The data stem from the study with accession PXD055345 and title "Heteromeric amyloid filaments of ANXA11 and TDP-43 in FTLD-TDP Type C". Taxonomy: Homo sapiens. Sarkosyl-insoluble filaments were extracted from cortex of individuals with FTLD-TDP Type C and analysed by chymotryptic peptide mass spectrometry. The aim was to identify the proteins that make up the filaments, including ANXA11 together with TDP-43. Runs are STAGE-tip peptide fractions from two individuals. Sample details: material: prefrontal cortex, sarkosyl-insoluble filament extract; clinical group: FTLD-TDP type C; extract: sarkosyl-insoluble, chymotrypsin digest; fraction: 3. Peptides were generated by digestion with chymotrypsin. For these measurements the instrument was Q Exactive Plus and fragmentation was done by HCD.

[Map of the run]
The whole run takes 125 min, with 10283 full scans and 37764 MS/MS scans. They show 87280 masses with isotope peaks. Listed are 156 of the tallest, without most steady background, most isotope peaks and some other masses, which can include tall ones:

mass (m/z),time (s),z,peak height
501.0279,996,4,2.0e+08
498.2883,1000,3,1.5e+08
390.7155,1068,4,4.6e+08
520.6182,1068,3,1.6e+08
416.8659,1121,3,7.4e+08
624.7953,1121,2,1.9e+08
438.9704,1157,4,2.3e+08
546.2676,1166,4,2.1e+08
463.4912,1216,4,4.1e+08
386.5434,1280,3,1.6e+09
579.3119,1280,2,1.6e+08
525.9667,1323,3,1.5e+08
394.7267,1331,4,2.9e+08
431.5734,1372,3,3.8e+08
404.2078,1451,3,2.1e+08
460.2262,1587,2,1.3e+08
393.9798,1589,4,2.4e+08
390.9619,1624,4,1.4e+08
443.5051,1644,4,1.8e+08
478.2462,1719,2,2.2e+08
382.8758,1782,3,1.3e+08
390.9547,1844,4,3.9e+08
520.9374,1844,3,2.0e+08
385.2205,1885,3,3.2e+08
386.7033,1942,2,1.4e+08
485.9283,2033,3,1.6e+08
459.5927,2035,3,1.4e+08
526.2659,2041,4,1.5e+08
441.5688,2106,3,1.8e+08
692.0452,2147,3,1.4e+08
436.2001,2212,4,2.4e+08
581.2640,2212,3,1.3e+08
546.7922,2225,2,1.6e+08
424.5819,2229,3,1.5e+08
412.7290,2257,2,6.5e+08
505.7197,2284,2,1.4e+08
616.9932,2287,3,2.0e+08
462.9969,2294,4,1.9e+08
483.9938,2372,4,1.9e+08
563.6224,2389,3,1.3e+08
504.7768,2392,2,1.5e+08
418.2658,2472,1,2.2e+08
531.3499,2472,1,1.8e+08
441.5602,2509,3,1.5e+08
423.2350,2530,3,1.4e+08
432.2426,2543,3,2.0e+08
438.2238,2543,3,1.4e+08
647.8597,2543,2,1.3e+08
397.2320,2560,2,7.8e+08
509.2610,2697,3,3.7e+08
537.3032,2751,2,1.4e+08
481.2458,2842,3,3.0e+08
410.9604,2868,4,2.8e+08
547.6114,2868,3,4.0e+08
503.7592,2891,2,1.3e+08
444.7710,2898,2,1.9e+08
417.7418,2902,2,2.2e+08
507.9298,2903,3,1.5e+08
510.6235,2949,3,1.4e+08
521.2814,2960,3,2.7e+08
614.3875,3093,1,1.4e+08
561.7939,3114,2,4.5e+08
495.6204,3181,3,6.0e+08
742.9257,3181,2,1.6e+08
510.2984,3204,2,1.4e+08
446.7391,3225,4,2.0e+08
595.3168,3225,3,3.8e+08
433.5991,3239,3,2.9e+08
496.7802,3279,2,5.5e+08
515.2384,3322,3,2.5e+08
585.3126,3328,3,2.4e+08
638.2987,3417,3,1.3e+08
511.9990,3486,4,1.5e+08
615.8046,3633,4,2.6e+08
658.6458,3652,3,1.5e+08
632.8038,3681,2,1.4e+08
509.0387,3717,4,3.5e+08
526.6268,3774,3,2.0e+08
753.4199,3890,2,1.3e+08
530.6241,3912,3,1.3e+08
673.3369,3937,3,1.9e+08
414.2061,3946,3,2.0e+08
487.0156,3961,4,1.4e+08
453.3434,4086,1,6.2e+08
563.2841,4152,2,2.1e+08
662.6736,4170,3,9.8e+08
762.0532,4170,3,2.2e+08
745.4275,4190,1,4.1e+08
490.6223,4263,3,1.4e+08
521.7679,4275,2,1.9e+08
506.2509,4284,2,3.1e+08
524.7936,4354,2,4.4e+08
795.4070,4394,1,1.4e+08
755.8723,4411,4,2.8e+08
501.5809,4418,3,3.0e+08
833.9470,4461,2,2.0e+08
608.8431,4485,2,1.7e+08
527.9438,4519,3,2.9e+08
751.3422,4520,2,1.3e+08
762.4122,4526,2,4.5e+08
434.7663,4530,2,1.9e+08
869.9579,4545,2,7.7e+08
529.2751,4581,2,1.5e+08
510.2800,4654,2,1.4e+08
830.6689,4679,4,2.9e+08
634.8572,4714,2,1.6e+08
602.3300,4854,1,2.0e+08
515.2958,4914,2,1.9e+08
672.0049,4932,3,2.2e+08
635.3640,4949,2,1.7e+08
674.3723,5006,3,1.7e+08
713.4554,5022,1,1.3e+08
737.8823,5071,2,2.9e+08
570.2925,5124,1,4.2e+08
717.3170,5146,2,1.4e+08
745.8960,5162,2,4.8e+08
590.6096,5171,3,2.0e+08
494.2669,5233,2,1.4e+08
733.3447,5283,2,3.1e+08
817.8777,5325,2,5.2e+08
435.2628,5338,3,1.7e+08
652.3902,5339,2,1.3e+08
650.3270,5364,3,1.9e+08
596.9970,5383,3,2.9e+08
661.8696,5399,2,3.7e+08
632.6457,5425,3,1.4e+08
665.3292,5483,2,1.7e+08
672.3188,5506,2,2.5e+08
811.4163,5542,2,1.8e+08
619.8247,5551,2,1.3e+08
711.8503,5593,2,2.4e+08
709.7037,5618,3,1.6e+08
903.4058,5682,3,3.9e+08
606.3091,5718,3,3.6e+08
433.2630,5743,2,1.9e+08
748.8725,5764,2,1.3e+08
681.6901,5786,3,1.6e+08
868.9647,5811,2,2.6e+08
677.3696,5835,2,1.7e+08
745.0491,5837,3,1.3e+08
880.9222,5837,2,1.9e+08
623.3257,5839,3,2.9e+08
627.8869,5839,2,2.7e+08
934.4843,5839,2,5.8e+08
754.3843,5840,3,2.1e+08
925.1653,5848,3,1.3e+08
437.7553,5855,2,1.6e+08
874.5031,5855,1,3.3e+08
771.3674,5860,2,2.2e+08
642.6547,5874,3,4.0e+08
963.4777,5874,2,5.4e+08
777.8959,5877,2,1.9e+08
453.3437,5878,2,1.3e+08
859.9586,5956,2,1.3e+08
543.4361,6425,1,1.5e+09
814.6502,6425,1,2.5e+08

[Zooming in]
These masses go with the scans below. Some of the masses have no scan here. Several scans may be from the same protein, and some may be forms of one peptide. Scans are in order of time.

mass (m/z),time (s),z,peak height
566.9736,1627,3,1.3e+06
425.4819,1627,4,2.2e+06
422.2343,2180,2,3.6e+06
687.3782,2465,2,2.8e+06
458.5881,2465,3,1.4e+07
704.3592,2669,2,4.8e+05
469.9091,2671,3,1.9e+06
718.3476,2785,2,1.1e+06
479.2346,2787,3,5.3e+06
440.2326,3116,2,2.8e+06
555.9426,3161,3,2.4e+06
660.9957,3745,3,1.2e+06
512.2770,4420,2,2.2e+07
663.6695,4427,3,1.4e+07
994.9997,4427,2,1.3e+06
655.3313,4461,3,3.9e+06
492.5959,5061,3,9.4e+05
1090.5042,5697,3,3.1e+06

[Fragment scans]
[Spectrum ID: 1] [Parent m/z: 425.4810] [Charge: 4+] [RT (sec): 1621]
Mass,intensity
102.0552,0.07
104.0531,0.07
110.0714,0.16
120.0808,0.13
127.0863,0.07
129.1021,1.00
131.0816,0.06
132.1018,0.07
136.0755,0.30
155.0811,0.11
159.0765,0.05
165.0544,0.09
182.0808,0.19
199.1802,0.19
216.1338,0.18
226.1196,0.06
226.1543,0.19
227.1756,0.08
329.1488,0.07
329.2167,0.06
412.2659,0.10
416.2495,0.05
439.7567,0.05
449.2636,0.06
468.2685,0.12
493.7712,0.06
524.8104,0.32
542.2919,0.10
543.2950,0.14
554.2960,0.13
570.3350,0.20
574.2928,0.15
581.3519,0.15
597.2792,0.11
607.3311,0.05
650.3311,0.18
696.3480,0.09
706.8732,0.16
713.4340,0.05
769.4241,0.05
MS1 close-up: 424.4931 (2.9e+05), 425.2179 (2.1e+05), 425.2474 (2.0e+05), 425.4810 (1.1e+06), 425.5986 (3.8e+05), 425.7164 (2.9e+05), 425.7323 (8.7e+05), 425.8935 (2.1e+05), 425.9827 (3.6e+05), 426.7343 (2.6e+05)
Peak labels: {"y1": 182.0808, "y2": 329.1488, "y4": 554.2960, "y6": 769.4241, "y7 2+": 449.2636, "y9 2+": 542.2919, "y11 2+": 650.3311, "y12 2+": 706.8732, "y14 3+": 543.2950, "b2": 159.0765, "a2": 131.0816, "int(SKI)": 329.2167, "int(SKIS)": 416.2495, "immonium E": 102.0552, "immonium F": 120.0808, "immonium Y": 136.0755}
Interpretation: ASKISEADKSKPKFY
How sure: high, 99%

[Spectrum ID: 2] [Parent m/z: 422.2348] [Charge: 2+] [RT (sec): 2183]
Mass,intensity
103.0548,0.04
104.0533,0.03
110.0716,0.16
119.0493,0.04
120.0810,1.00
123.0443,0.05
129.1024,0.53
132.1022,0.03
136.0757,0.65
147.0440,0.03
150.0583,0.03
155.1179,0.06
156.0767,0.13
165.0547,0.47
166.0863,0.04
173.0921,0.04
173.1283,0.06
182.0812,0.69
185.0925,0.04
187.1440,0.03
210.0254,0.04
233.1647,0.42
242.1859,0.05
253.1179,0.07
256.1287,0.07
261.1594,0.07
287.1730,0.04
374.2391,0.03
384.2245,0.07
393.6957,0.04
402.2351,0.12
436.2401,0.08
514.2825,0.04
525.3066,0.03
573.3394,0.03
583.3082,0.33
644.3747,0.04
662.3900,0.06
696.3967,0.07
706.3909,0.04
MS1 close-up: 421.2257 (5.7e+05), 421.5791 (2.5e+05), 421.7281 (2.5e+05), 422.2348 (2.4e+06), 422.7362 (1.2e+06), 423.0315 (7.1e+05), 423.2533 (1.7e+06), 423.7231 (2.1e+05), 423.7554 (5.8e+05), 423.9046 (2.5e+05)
Peak labels: {"y1": 182.0812, "y2": 253.1179, "y5": 583.3082, "y6": 696.3967, "b2": 261.1594, "b6": 662.3900, "b5-H2O": 573.3394, "b5-H2O 2+": 287.1730, "b6-H2O": 644.3747, "a2": 233.1647, "int(TA)": 173.0921, "int(IK)": 242.1859, "int(KTTA)": 402.2351, "immonium F": 120.0810, "immonium Y": 136.0757}
Interpretation: FIKTTAY
How sure: high, 98%

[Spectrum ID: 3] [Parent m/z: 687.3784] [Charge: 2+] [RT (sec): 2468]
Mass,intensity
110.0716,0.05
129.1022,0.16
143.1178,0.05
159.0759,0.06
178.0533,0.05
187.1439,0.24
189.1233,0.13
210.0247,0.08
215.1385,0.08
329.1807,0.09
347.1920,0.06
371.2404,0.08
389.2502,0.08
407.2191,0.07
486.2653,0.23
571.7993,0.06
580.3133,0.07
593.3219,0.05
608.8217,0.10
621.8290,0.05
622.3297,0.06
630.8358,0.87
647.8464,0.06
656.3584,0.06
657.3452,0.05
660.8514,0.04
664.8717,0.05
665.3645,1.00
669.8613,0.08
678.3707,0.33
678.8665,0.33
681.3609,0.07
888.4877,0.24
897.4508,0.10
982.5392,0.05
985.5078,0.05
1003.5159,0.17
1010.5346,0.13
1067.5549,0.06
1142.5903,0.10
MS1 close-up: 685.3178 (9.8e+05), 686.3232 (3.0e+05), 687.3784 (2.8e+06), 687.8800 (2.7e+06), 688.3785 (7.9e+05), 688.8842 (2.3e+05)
Peak labels: {"y2": 189.1233, "y4": 347.1920, "y9": 888.4877, "y10": 1003.5159, "y11 2+": 580.3133, "b2": 215.1385, "b3": 371.2404, "b4": 486.2653, "b7 2+": 407.2191, "b11 2+": 593.3219, "b12 2+": 621.8290, "y4-H2O": 329.1807, "y10-H2O": 985.5078, "y11-NH3": 1142.5903, "y11-NH3 2+": 571.7993, "b8-NH3": 897.4508, "b9-NH3": 1010.5346, "b10-NH3": 1067.5549, "a2": 187.1439, "prec-H2O 2+": 678.3707, "prec-NH3 2+": 678.8665, "int(GT)": 159.0759, "b12 2+ 13C": 622.3297}
Interpretation: TLRDGNRTIGTGL
How sure: high, 99%

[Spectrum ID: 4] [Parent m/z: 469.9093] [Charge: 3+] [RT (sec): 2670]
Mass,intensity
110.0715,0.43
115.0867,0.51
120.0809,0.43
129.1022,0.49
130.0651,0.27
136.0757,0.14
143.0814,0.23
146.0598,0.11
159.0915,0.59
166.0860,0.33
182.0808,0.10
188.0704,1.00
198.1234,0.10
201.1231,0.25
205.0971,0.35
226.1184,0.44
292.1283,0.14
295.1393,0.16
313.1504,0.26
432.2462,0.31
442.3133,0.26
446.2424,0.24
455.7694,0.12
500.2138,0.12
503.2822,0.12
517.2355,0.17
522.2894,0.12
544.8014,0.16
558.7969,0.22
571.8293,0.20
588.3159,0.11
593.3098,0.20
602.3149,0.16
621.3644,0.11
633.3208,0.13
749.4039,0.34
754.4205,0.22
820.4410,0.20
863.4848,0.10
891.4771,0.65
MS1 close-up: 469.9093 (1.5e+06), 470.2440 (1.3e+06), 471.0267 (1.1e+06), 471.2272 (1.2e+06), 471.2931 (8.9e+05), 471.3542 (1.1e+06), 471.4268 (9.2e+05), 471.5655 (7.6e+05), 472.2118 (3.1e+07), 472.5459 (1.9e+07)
Peak labels: {"y1": 205.0971, "y2": 292.1283, "y4": 517.2355, "y10 2+": 633.3208, "b2": 143.0814, "b7": 754.4205, "b8": 891.4771, "b8 2+": 446.2424, "b10 2+": 558.7969, "b11 2+": 602.3149, "y4-NH3": 500.2138, "b11-H2O 2+": 593.3098, "a2": 115.0867, "a8": 863.4848, "int(PQ-CO)": 198.1234, "int(PQ)": 226.1184, "int(PQS-H2O)": 295.1393, "int(PQS)": 313.1504, "immonium H": 110.0715, "immonium W": 159.0915}
Interpretation: AAVERNLHPQSW
How sure: fairly high, 90%

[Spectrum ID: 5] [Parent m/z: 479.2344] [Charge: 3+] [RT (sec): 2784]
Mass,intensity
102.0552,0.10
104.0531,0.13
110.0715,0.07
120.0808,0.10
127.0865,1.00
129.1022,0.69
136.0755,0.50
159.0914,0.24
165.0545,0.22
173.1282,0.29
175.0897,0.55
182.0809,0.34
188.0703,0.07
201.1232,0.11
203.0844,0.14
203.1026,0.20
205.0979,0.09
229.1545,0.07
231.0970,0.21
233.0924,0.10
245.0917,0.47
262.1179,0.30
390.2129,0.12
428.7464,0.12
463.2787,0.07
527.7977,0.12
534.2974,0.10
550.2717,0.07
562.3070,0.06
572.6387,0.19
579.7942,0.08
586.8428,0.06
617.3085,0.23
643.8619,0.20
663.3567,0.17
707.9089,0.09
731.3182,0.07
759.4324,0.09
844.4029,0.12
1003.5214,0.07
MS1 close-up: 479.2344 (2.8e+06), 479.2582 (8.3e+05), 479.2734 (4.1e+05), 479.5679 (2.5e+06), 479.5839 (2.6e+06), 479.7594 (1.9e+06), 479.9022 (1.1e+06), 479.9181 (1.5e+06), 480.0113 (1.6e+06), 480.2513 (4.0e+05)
Peak labels: {"y2": 262.1179, "y3": 390.2129, "y8": 1003.5214, "y10 2+": 617.3085, "b2": 203.0844, "a2": 175.0897, "immonium E": 102.0552, "immonium M": 104.0531, "immonium W": 159.0914}
Interpretation: AMTEEEKNIKWG
How sure: fairly high, 90%

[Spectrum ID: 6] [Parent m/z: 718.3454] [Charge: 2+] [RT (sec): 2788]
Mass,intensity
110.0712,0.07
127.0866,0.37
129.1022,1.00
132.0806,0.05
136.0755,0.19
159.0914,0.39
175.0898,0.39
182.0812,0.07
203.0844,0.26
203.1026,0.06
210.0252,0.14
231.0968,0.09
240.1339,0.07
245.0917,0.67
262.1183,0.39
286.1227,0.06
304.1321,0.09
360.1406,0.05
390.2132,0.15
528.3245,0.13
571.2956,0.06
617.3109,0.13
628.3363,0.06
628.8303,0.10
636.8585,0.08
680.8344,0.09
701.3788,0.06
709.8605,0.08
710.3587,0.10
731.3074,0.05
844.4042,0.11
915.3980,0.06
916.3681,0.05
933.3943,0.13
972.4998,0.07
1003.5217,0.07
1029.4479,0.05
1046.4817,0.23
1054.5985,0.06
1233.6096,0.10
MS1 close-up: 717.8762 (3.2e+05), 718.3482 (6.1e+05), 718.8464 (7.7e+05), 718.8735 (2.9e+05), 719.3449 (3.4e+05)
Same neutral mass as scan 5, in a different charge state and at about the same time. Recurring here: that scan's b2, y2, y3, y8 and y10 2+.
Peak labels: {"y2": 262.1183, "y3": 390.2132, "y8": 1003.5217, "y10": 1233.6096, "y10 2+": 617.3109, "b2": 203.0844, "b3": 304.1321, "b8": 933.3943, "b9": 1046.4817, "b11 2+": 680.8344, "b3-H2O": 286.1227, "b8-NH3": 916.3681, "b9-NH3": 1029.4479, "a2": 175.0898, "int(TE-CO)": 203.1026, "int(TE)": 231.0968, "int(TEE)": 360.1406, "immonium W": 159.0914}
Interpretation: AMTEEEKNIKWG
How sure: high, 99%

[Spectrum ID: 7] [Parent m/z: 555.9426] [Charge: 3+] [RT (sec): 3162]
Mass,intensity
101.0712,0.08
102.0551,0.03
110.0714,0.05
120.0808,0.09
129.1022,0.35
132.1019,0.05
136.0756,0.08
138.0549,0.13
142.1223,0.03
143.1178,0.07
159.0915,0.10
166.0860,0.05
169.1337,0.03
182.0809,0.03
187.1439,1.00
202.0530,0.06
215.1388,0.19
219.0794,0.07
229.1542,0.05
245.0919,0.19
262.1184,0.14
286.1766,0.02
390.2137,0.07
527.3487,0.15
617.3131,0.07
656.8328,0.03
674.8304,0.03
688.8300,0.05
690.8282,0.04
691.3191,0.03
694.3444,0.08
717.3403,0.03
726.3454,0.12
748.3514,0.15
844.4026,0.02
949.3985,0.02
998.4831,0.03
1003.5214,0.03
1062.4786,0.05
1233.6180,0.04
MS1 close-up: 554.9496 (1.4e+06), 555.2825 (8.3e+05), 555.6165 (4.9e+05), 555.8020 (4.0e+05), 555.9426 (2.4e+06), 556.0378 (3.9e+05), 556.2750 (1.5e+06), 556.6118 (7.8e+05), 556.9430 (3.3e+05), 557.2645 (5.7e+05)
Relative to scan 5, this peptide measures about 230.12 Da heavier. Shared peaks include that scan's y2, y3, y8 and y10 2+.
Peak labels: {"y2": 262.1184, "y3": 390.2137, "y8": 1003.5214, "y10": 1233.6180, "y10 2+": 617.3131, "y11 2+": 690.8282, "y12 2+": 726.3454, "b2": 215.1388, "b3": 286.1766, "y12-H2O 2+": 717.3403, "b12-NH3 2+": 694.3444, "a2": 187.1439, "int(AM[Oxidation])": 219.0794, "immonium E": 102.0551, "immonium W": 159.0915}
Interpretation: TLAM[Oxidation]TEEEKNIKWG
How sure: fairly high, 90%

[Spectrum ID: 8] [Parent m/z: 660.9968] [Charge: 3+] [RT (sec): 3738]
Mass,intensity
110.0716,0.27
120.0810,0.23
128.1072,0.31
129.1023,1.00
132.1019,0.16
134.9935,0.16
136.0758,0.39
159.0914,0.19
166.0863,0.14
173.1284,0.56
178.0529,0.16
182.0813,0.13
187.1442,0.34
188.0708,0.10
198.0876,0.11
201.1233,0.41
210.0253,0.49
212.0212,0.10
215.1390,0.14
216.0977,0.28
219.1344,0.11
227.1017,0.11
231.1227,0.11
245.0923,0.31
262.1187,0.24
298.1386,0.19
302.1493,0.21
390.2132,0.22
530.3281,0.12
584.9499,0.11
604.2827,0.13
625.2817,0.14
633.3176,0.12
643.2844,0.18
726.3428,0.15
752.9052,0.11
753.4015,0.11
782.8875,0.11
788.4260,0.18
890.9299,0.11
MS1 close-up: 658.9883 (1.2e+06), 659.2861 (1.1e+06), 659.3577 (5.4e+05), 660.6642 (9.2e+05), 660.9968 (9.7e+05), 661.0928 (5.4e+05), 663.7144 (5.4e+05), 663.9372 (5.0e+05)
Peak labels: {"y2": 262.1187, "y3": 390.2132, "y12 2+": 726.3428, "y13 2+": 782.8875, "b2": 201.1233, "b3-NH3": 298.1386, "a2": 173.1284, "immonium W": 159.0914}
Interpretation: VTNTLAM[Oxidation]TEEEKNIKWG isolated at M+1
How sure: fairly high, 85%

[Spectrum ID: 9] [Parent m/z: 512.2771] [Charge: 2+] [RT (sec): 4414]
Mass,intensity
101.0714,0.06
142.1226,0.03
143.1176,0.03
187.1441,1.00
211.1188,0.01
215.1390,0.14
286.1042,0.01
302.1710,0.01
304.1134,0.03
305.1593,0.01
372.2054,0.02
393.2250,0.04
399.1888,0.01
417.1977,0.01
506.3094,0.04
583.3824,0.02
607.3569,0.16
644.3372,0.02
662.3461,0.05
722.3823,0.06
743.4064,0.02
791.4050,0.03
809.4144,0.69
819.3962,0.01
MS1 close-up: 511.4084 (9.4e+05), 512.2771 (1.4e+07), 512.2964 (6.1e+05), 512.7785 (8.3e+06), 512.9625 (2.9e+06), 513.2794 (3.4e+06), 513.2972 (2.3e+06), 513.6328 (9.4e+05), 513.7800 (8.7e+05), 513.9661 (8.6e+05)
Peak labels: {"y3": 393.2250, "y4": 506.3094, "y5": 607.3569, "y6": 722.3823, "y7": 809.4144, "b2": 215.1390, "b3": 302.1710, "b4": 417.1977, "y2-NH3": 305.1593, "y7-H2O": 791.4050, "b4-H2O": 399.1888, "a2": 187.1441, "int(SDT-H2O)": 286.1042, "int(SDT)": 304.1134}
Interpretation: TISDTIARF
How sure: high, 99%

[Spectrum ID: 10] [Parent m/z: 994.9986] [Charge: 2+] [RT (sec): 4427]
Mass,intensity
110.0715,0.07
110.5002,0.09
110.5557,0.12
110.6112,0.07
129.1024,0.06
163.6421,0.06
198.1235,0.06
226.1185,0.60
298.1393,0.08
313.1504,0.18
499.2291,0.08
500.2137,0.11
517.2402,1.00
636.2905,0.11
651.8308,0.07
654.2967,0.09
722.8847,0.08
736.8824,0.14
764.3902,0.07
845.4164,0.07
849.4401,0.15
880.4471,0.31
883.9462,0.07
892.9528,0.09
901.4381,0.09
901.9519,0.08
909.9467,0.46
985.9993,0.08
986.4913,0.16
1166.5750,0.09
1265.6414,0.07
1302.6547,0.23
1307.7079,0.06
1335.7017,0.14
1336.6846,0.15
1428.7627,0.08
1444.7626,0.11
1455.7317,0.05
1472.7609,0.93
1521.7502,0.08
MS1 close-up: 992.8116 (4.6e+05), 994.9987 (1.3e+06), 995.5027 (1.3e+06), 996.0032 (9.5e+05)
Relative to scan 4, the neutral mass is about 581.28 Da heavier. The peaks in common include scan 4's y4. Moved by the same mass, divided by the ion's charge: scan 4's b7 to 1335.7017 (b13 here), b8 to 1472.7609 (b14 here), b8 2+ to 736.8824 (b14 2+ here), b10 2+ to 849.4401 (b16 2+ here), b11 2+ to 892.9528 (b17 2+ here).
Peak labels: {"y4": 517.2402, "y5": 654.2967, "y9": 1166.5750, "y10": 1265.6414, "y11": 1336.6846, "y13": 1521.7502, "y16 2+": 909.9467, "b13": 1335.7017, "b14": 1472.7609, "b14 2+": 736.8824, "b16 2+": 849.4401, "b17 2+": 892.9528, "y4-H2O": 499.2291, "y4-NH3": 500.2137, "y16-NH3 2+": 901.4381, "b7-NH3": 636.2905, "b14-NH3": 1455.7317, "b17-H2O 2+": 883.9462, "a13": 1307.7079, "a14": 1444.7626, "prec-H2O 2+": 985.9993, "prec-NH3 2+": 986.4913, "int(PQ-CO)": 198.1235, "int(PQ)": 226.1185, "int(PAE)": 298.1393, "int(PQS)": 313.1504, "immonium H": 110.0715}
Interpretation: GLPAENAAVERNLHPQSW
How sure: high, 99%

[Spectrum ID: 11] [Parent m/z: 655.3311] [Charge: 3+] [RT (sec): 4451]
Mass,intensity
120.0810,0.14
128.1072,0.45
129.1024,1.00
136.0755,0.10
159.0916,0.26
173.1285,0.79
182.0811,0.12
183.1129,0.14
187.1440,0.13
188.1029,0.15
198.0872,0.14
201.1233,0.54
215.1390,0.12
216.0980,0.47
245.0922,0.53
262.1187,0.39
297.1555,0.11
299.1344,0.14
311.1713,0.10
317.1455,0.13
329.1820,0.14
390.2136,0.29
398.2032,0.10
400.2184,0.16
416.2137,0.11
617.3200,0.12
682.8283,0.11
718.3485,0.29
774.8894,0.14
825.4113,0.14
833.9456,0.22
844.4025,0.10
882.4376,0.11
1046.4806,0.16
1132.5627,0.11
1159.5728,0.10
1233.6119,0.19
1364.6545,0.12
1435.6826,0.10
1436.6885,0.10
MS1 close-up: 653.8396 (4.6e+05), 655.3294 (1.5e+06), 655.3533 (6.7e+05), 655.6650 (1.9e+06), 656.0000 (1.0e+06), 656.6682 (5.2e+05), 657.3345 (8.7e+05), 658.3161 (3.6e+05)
Compared with scan 6, this peptide measures about 528.30 Da heavier. Recurring here: scan 6's y2, y3 and y10.
Peak labels: {"y2": 262.1187, "y3": 390.2136, "y9": 1132.5627, "y10": 1233.6119, "y11": 1364.6545, "y11 2+": 682.8283, "y12": 1435.6826, "y12 2+": 718.3485, "y13 2+": 774.8894, "y14 2+": 825.4113, "y15 2+": 882.4376, "b2": 201.1233, "b4": 416.2137, "b2-H2O": 183.1129, "b3-H2O": 297.1555, "b4-H2O": 398.2032, "a2": 173.1285, "int(TL-CO)": 187.1440, "int(TN-CO)": 188.1029, "int(TN-H2O)": 198.0872, "int(TL)": 215.1390, "int(TN)": 216.0980, "int(TNT-H2O)": 299.1344, "int(NTL-H2O)": 311.1713, "int(TNT)": 317.1455, "int(NTL)": 329.1820, "int(NTLA)": 400.2184, "immonium W": 159.0916, "y12 13C": 1436.6885}
Interpretation: VTNTLAMTEEEKNIKWG
How sure: high, 99%

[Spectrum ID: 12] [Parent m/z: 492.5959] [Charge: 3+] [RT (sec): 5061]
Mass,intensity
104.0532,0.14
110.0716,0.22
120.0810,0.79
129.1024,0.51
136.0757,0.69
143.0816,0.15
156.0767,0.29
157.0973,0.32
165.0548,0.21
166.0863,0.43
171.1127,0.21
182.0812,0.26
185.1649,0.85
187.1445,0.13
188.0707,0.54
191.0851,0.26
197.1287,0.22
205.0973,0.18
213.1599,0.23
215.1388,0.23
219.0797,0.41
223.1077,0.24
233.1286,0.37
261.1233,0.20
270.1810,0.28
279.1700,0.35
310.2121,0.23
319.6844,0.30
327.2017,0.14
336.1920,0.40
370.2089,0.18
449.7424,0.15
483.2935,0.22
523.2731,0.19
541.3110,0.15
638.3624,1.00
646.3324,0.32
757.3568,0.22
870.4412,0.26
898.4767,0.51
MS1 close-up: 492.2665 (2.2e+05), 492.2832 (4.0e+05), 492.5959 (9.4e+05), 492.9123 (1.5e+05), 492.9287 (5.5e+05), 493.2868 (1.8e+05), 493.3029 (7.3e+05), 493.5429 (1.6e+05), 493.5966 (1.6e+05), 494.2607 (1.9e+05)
Peak labels: {"y1": 156.0767, "y5": 541.3110, "y6": 638.3624, "y6 2+": 319.6844, "y8": 898.4767, "y8 2+": 449.7424, "y9 2+": 523.2731, "b2": 213.1599, "a2": 185.1649, "int(SM-CO)": 191.0851, "int(SM)": 219.0797, "int(PY-CO)": 233.1286, "int(PY)": 261.1233, "int(PSGK)": 370.2089, "int(PSGKL)": 483.2935, "immonium M": 104.0532, "immonium H": 110.0716, "immonium F": 120.0810, "immonium Y": 136.0757}
Interpretation: VLSMFPYPSGKLH
How sure: high, 99%

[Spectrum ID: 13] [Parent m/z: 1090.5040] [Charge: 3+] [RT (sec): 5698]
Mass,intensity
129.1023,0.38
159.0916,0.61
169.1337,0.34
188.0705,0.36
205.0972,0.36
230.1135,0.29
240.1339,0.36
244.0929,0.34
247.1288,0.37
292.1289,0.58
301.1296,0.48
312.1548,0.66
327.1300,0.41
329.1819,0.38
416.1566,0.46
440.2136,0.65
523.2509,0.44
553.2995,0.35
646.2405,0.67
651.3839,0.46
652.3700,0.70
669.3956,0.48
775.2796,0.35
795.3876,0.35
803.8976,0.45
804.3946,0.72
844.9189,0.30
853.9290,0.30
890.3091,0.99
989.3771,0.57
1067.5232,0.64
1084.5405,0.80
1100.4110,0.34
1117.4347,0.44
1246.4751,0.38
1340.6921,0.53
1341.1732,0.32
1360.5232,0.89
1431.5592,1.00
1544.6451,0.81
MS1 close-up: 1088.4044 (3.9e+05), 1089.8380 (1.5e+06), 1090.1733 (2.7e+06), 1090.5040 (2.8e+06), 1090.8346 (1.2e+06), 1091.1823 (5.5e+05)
Peak labels: {"y1": 205.0972, "y2": 292.1289, "y5": 646.2405, "y6": 775.2796, "y7": 890.3091, "y8": 989.3771, "y9": 1117.4347, "y10": 1246.4751, "y11": 1360.5232, "y12": 1431.5592, "y13": 1544.6451, "b6": 669.3956, "b9": 1084.5405, "y9-NH3": 1100.4110, "b2-NH3": 240.1339, "b4-NH3": 440.2136, "b5-NH3": 553.2995, "b6-H2O": 651.3839, "b6-NH3": 652.3700, "b9-NH3": 1067.5232, "b14-H2O 2+": 803.8976, "b14-NH3 2+": 804.3946, "b15-NH3 2+": 853.9290, "int(QT)": 230.1135, "int(DQ)": 244.0929, "int(NW)": 301.1296, "int(DPV)": 312.1548, "int(KEA)": 329.1819, "int(NWD)": 416.1566, "immonium W": 159.0916}
Interpretation: QKEALVNWDPVDQTVLANEQVDEHGC[Carbamidomethyl]SW isolated at M+2
How sure: medium, 75%
Next best: QKEALVNWDPVDQ[Deamidated]TVLANEQVDEHGC[Carbamidomethyl]SW isolated at M+1 - very low, 10%

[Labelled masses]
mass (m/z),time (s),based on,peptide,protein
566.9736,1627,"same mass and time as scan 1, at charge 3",ASKISEADKSKPKFY,LARS2
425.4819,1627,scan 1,ASKISEADKSKPKFY,LARS2
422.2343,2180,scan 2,FIKTTAY,LARS2
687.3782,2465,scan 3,TLRDGNRTIGTGL,TUFM
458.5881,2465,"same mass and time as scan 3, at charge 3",TLRDGNRTIGTGL,TUFM
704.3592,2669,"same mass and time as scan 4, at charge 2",AAVERNLHPQSW,LARS2
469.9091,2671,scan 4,AAVERNLHPQSW,LARS2
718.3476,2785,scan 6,AMTEEEKNIKWG,TUFM
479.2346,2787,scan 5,AMTEEEKNIKWG,TUFM
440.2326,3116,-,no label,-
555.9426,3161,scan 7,TLAM[Oxidation]TEEEKNIKWG,TUFM
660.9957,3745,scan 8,VTNTLAM[Oxidation]TEEEKNIKWG isolated at M+1,TUFM
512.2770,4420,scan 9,TISDTIARF,LARS2
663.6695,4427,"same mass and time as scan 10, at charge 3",GLPAENAAVERNLHPQSW,LARS2
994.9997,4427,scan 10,GLPAENAAVERNLHPQSW,LARS2
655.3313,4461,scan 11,VTNTLAMTEEEKNIKWG,TUFM
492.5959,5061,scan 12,VLSMFPYPSGKLH,LARS2
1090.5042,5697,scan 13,QKEALVNWDPVDQTVLANEQVDEHGC[Carbamidomethyl]SW isolated at M+2 (uncertain),LARS2

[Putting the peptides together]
- Scans 1, 2, 4, 9, 10, 12 and 13: 7 peptides of Leucine--tRNA ligase, mitochondrial (LARS2, Q15031). These scans cover residues 71-98, 106-114, 132-149, 200-227 and 242-248 of its 903 residues.
- Scans 3, 5, 6, 7, 8 and 11: 4 peptides of Elongation factor Tu, mitochondrial (TUFM, P49411). These scans cover residues 426-455 of its 455 residues.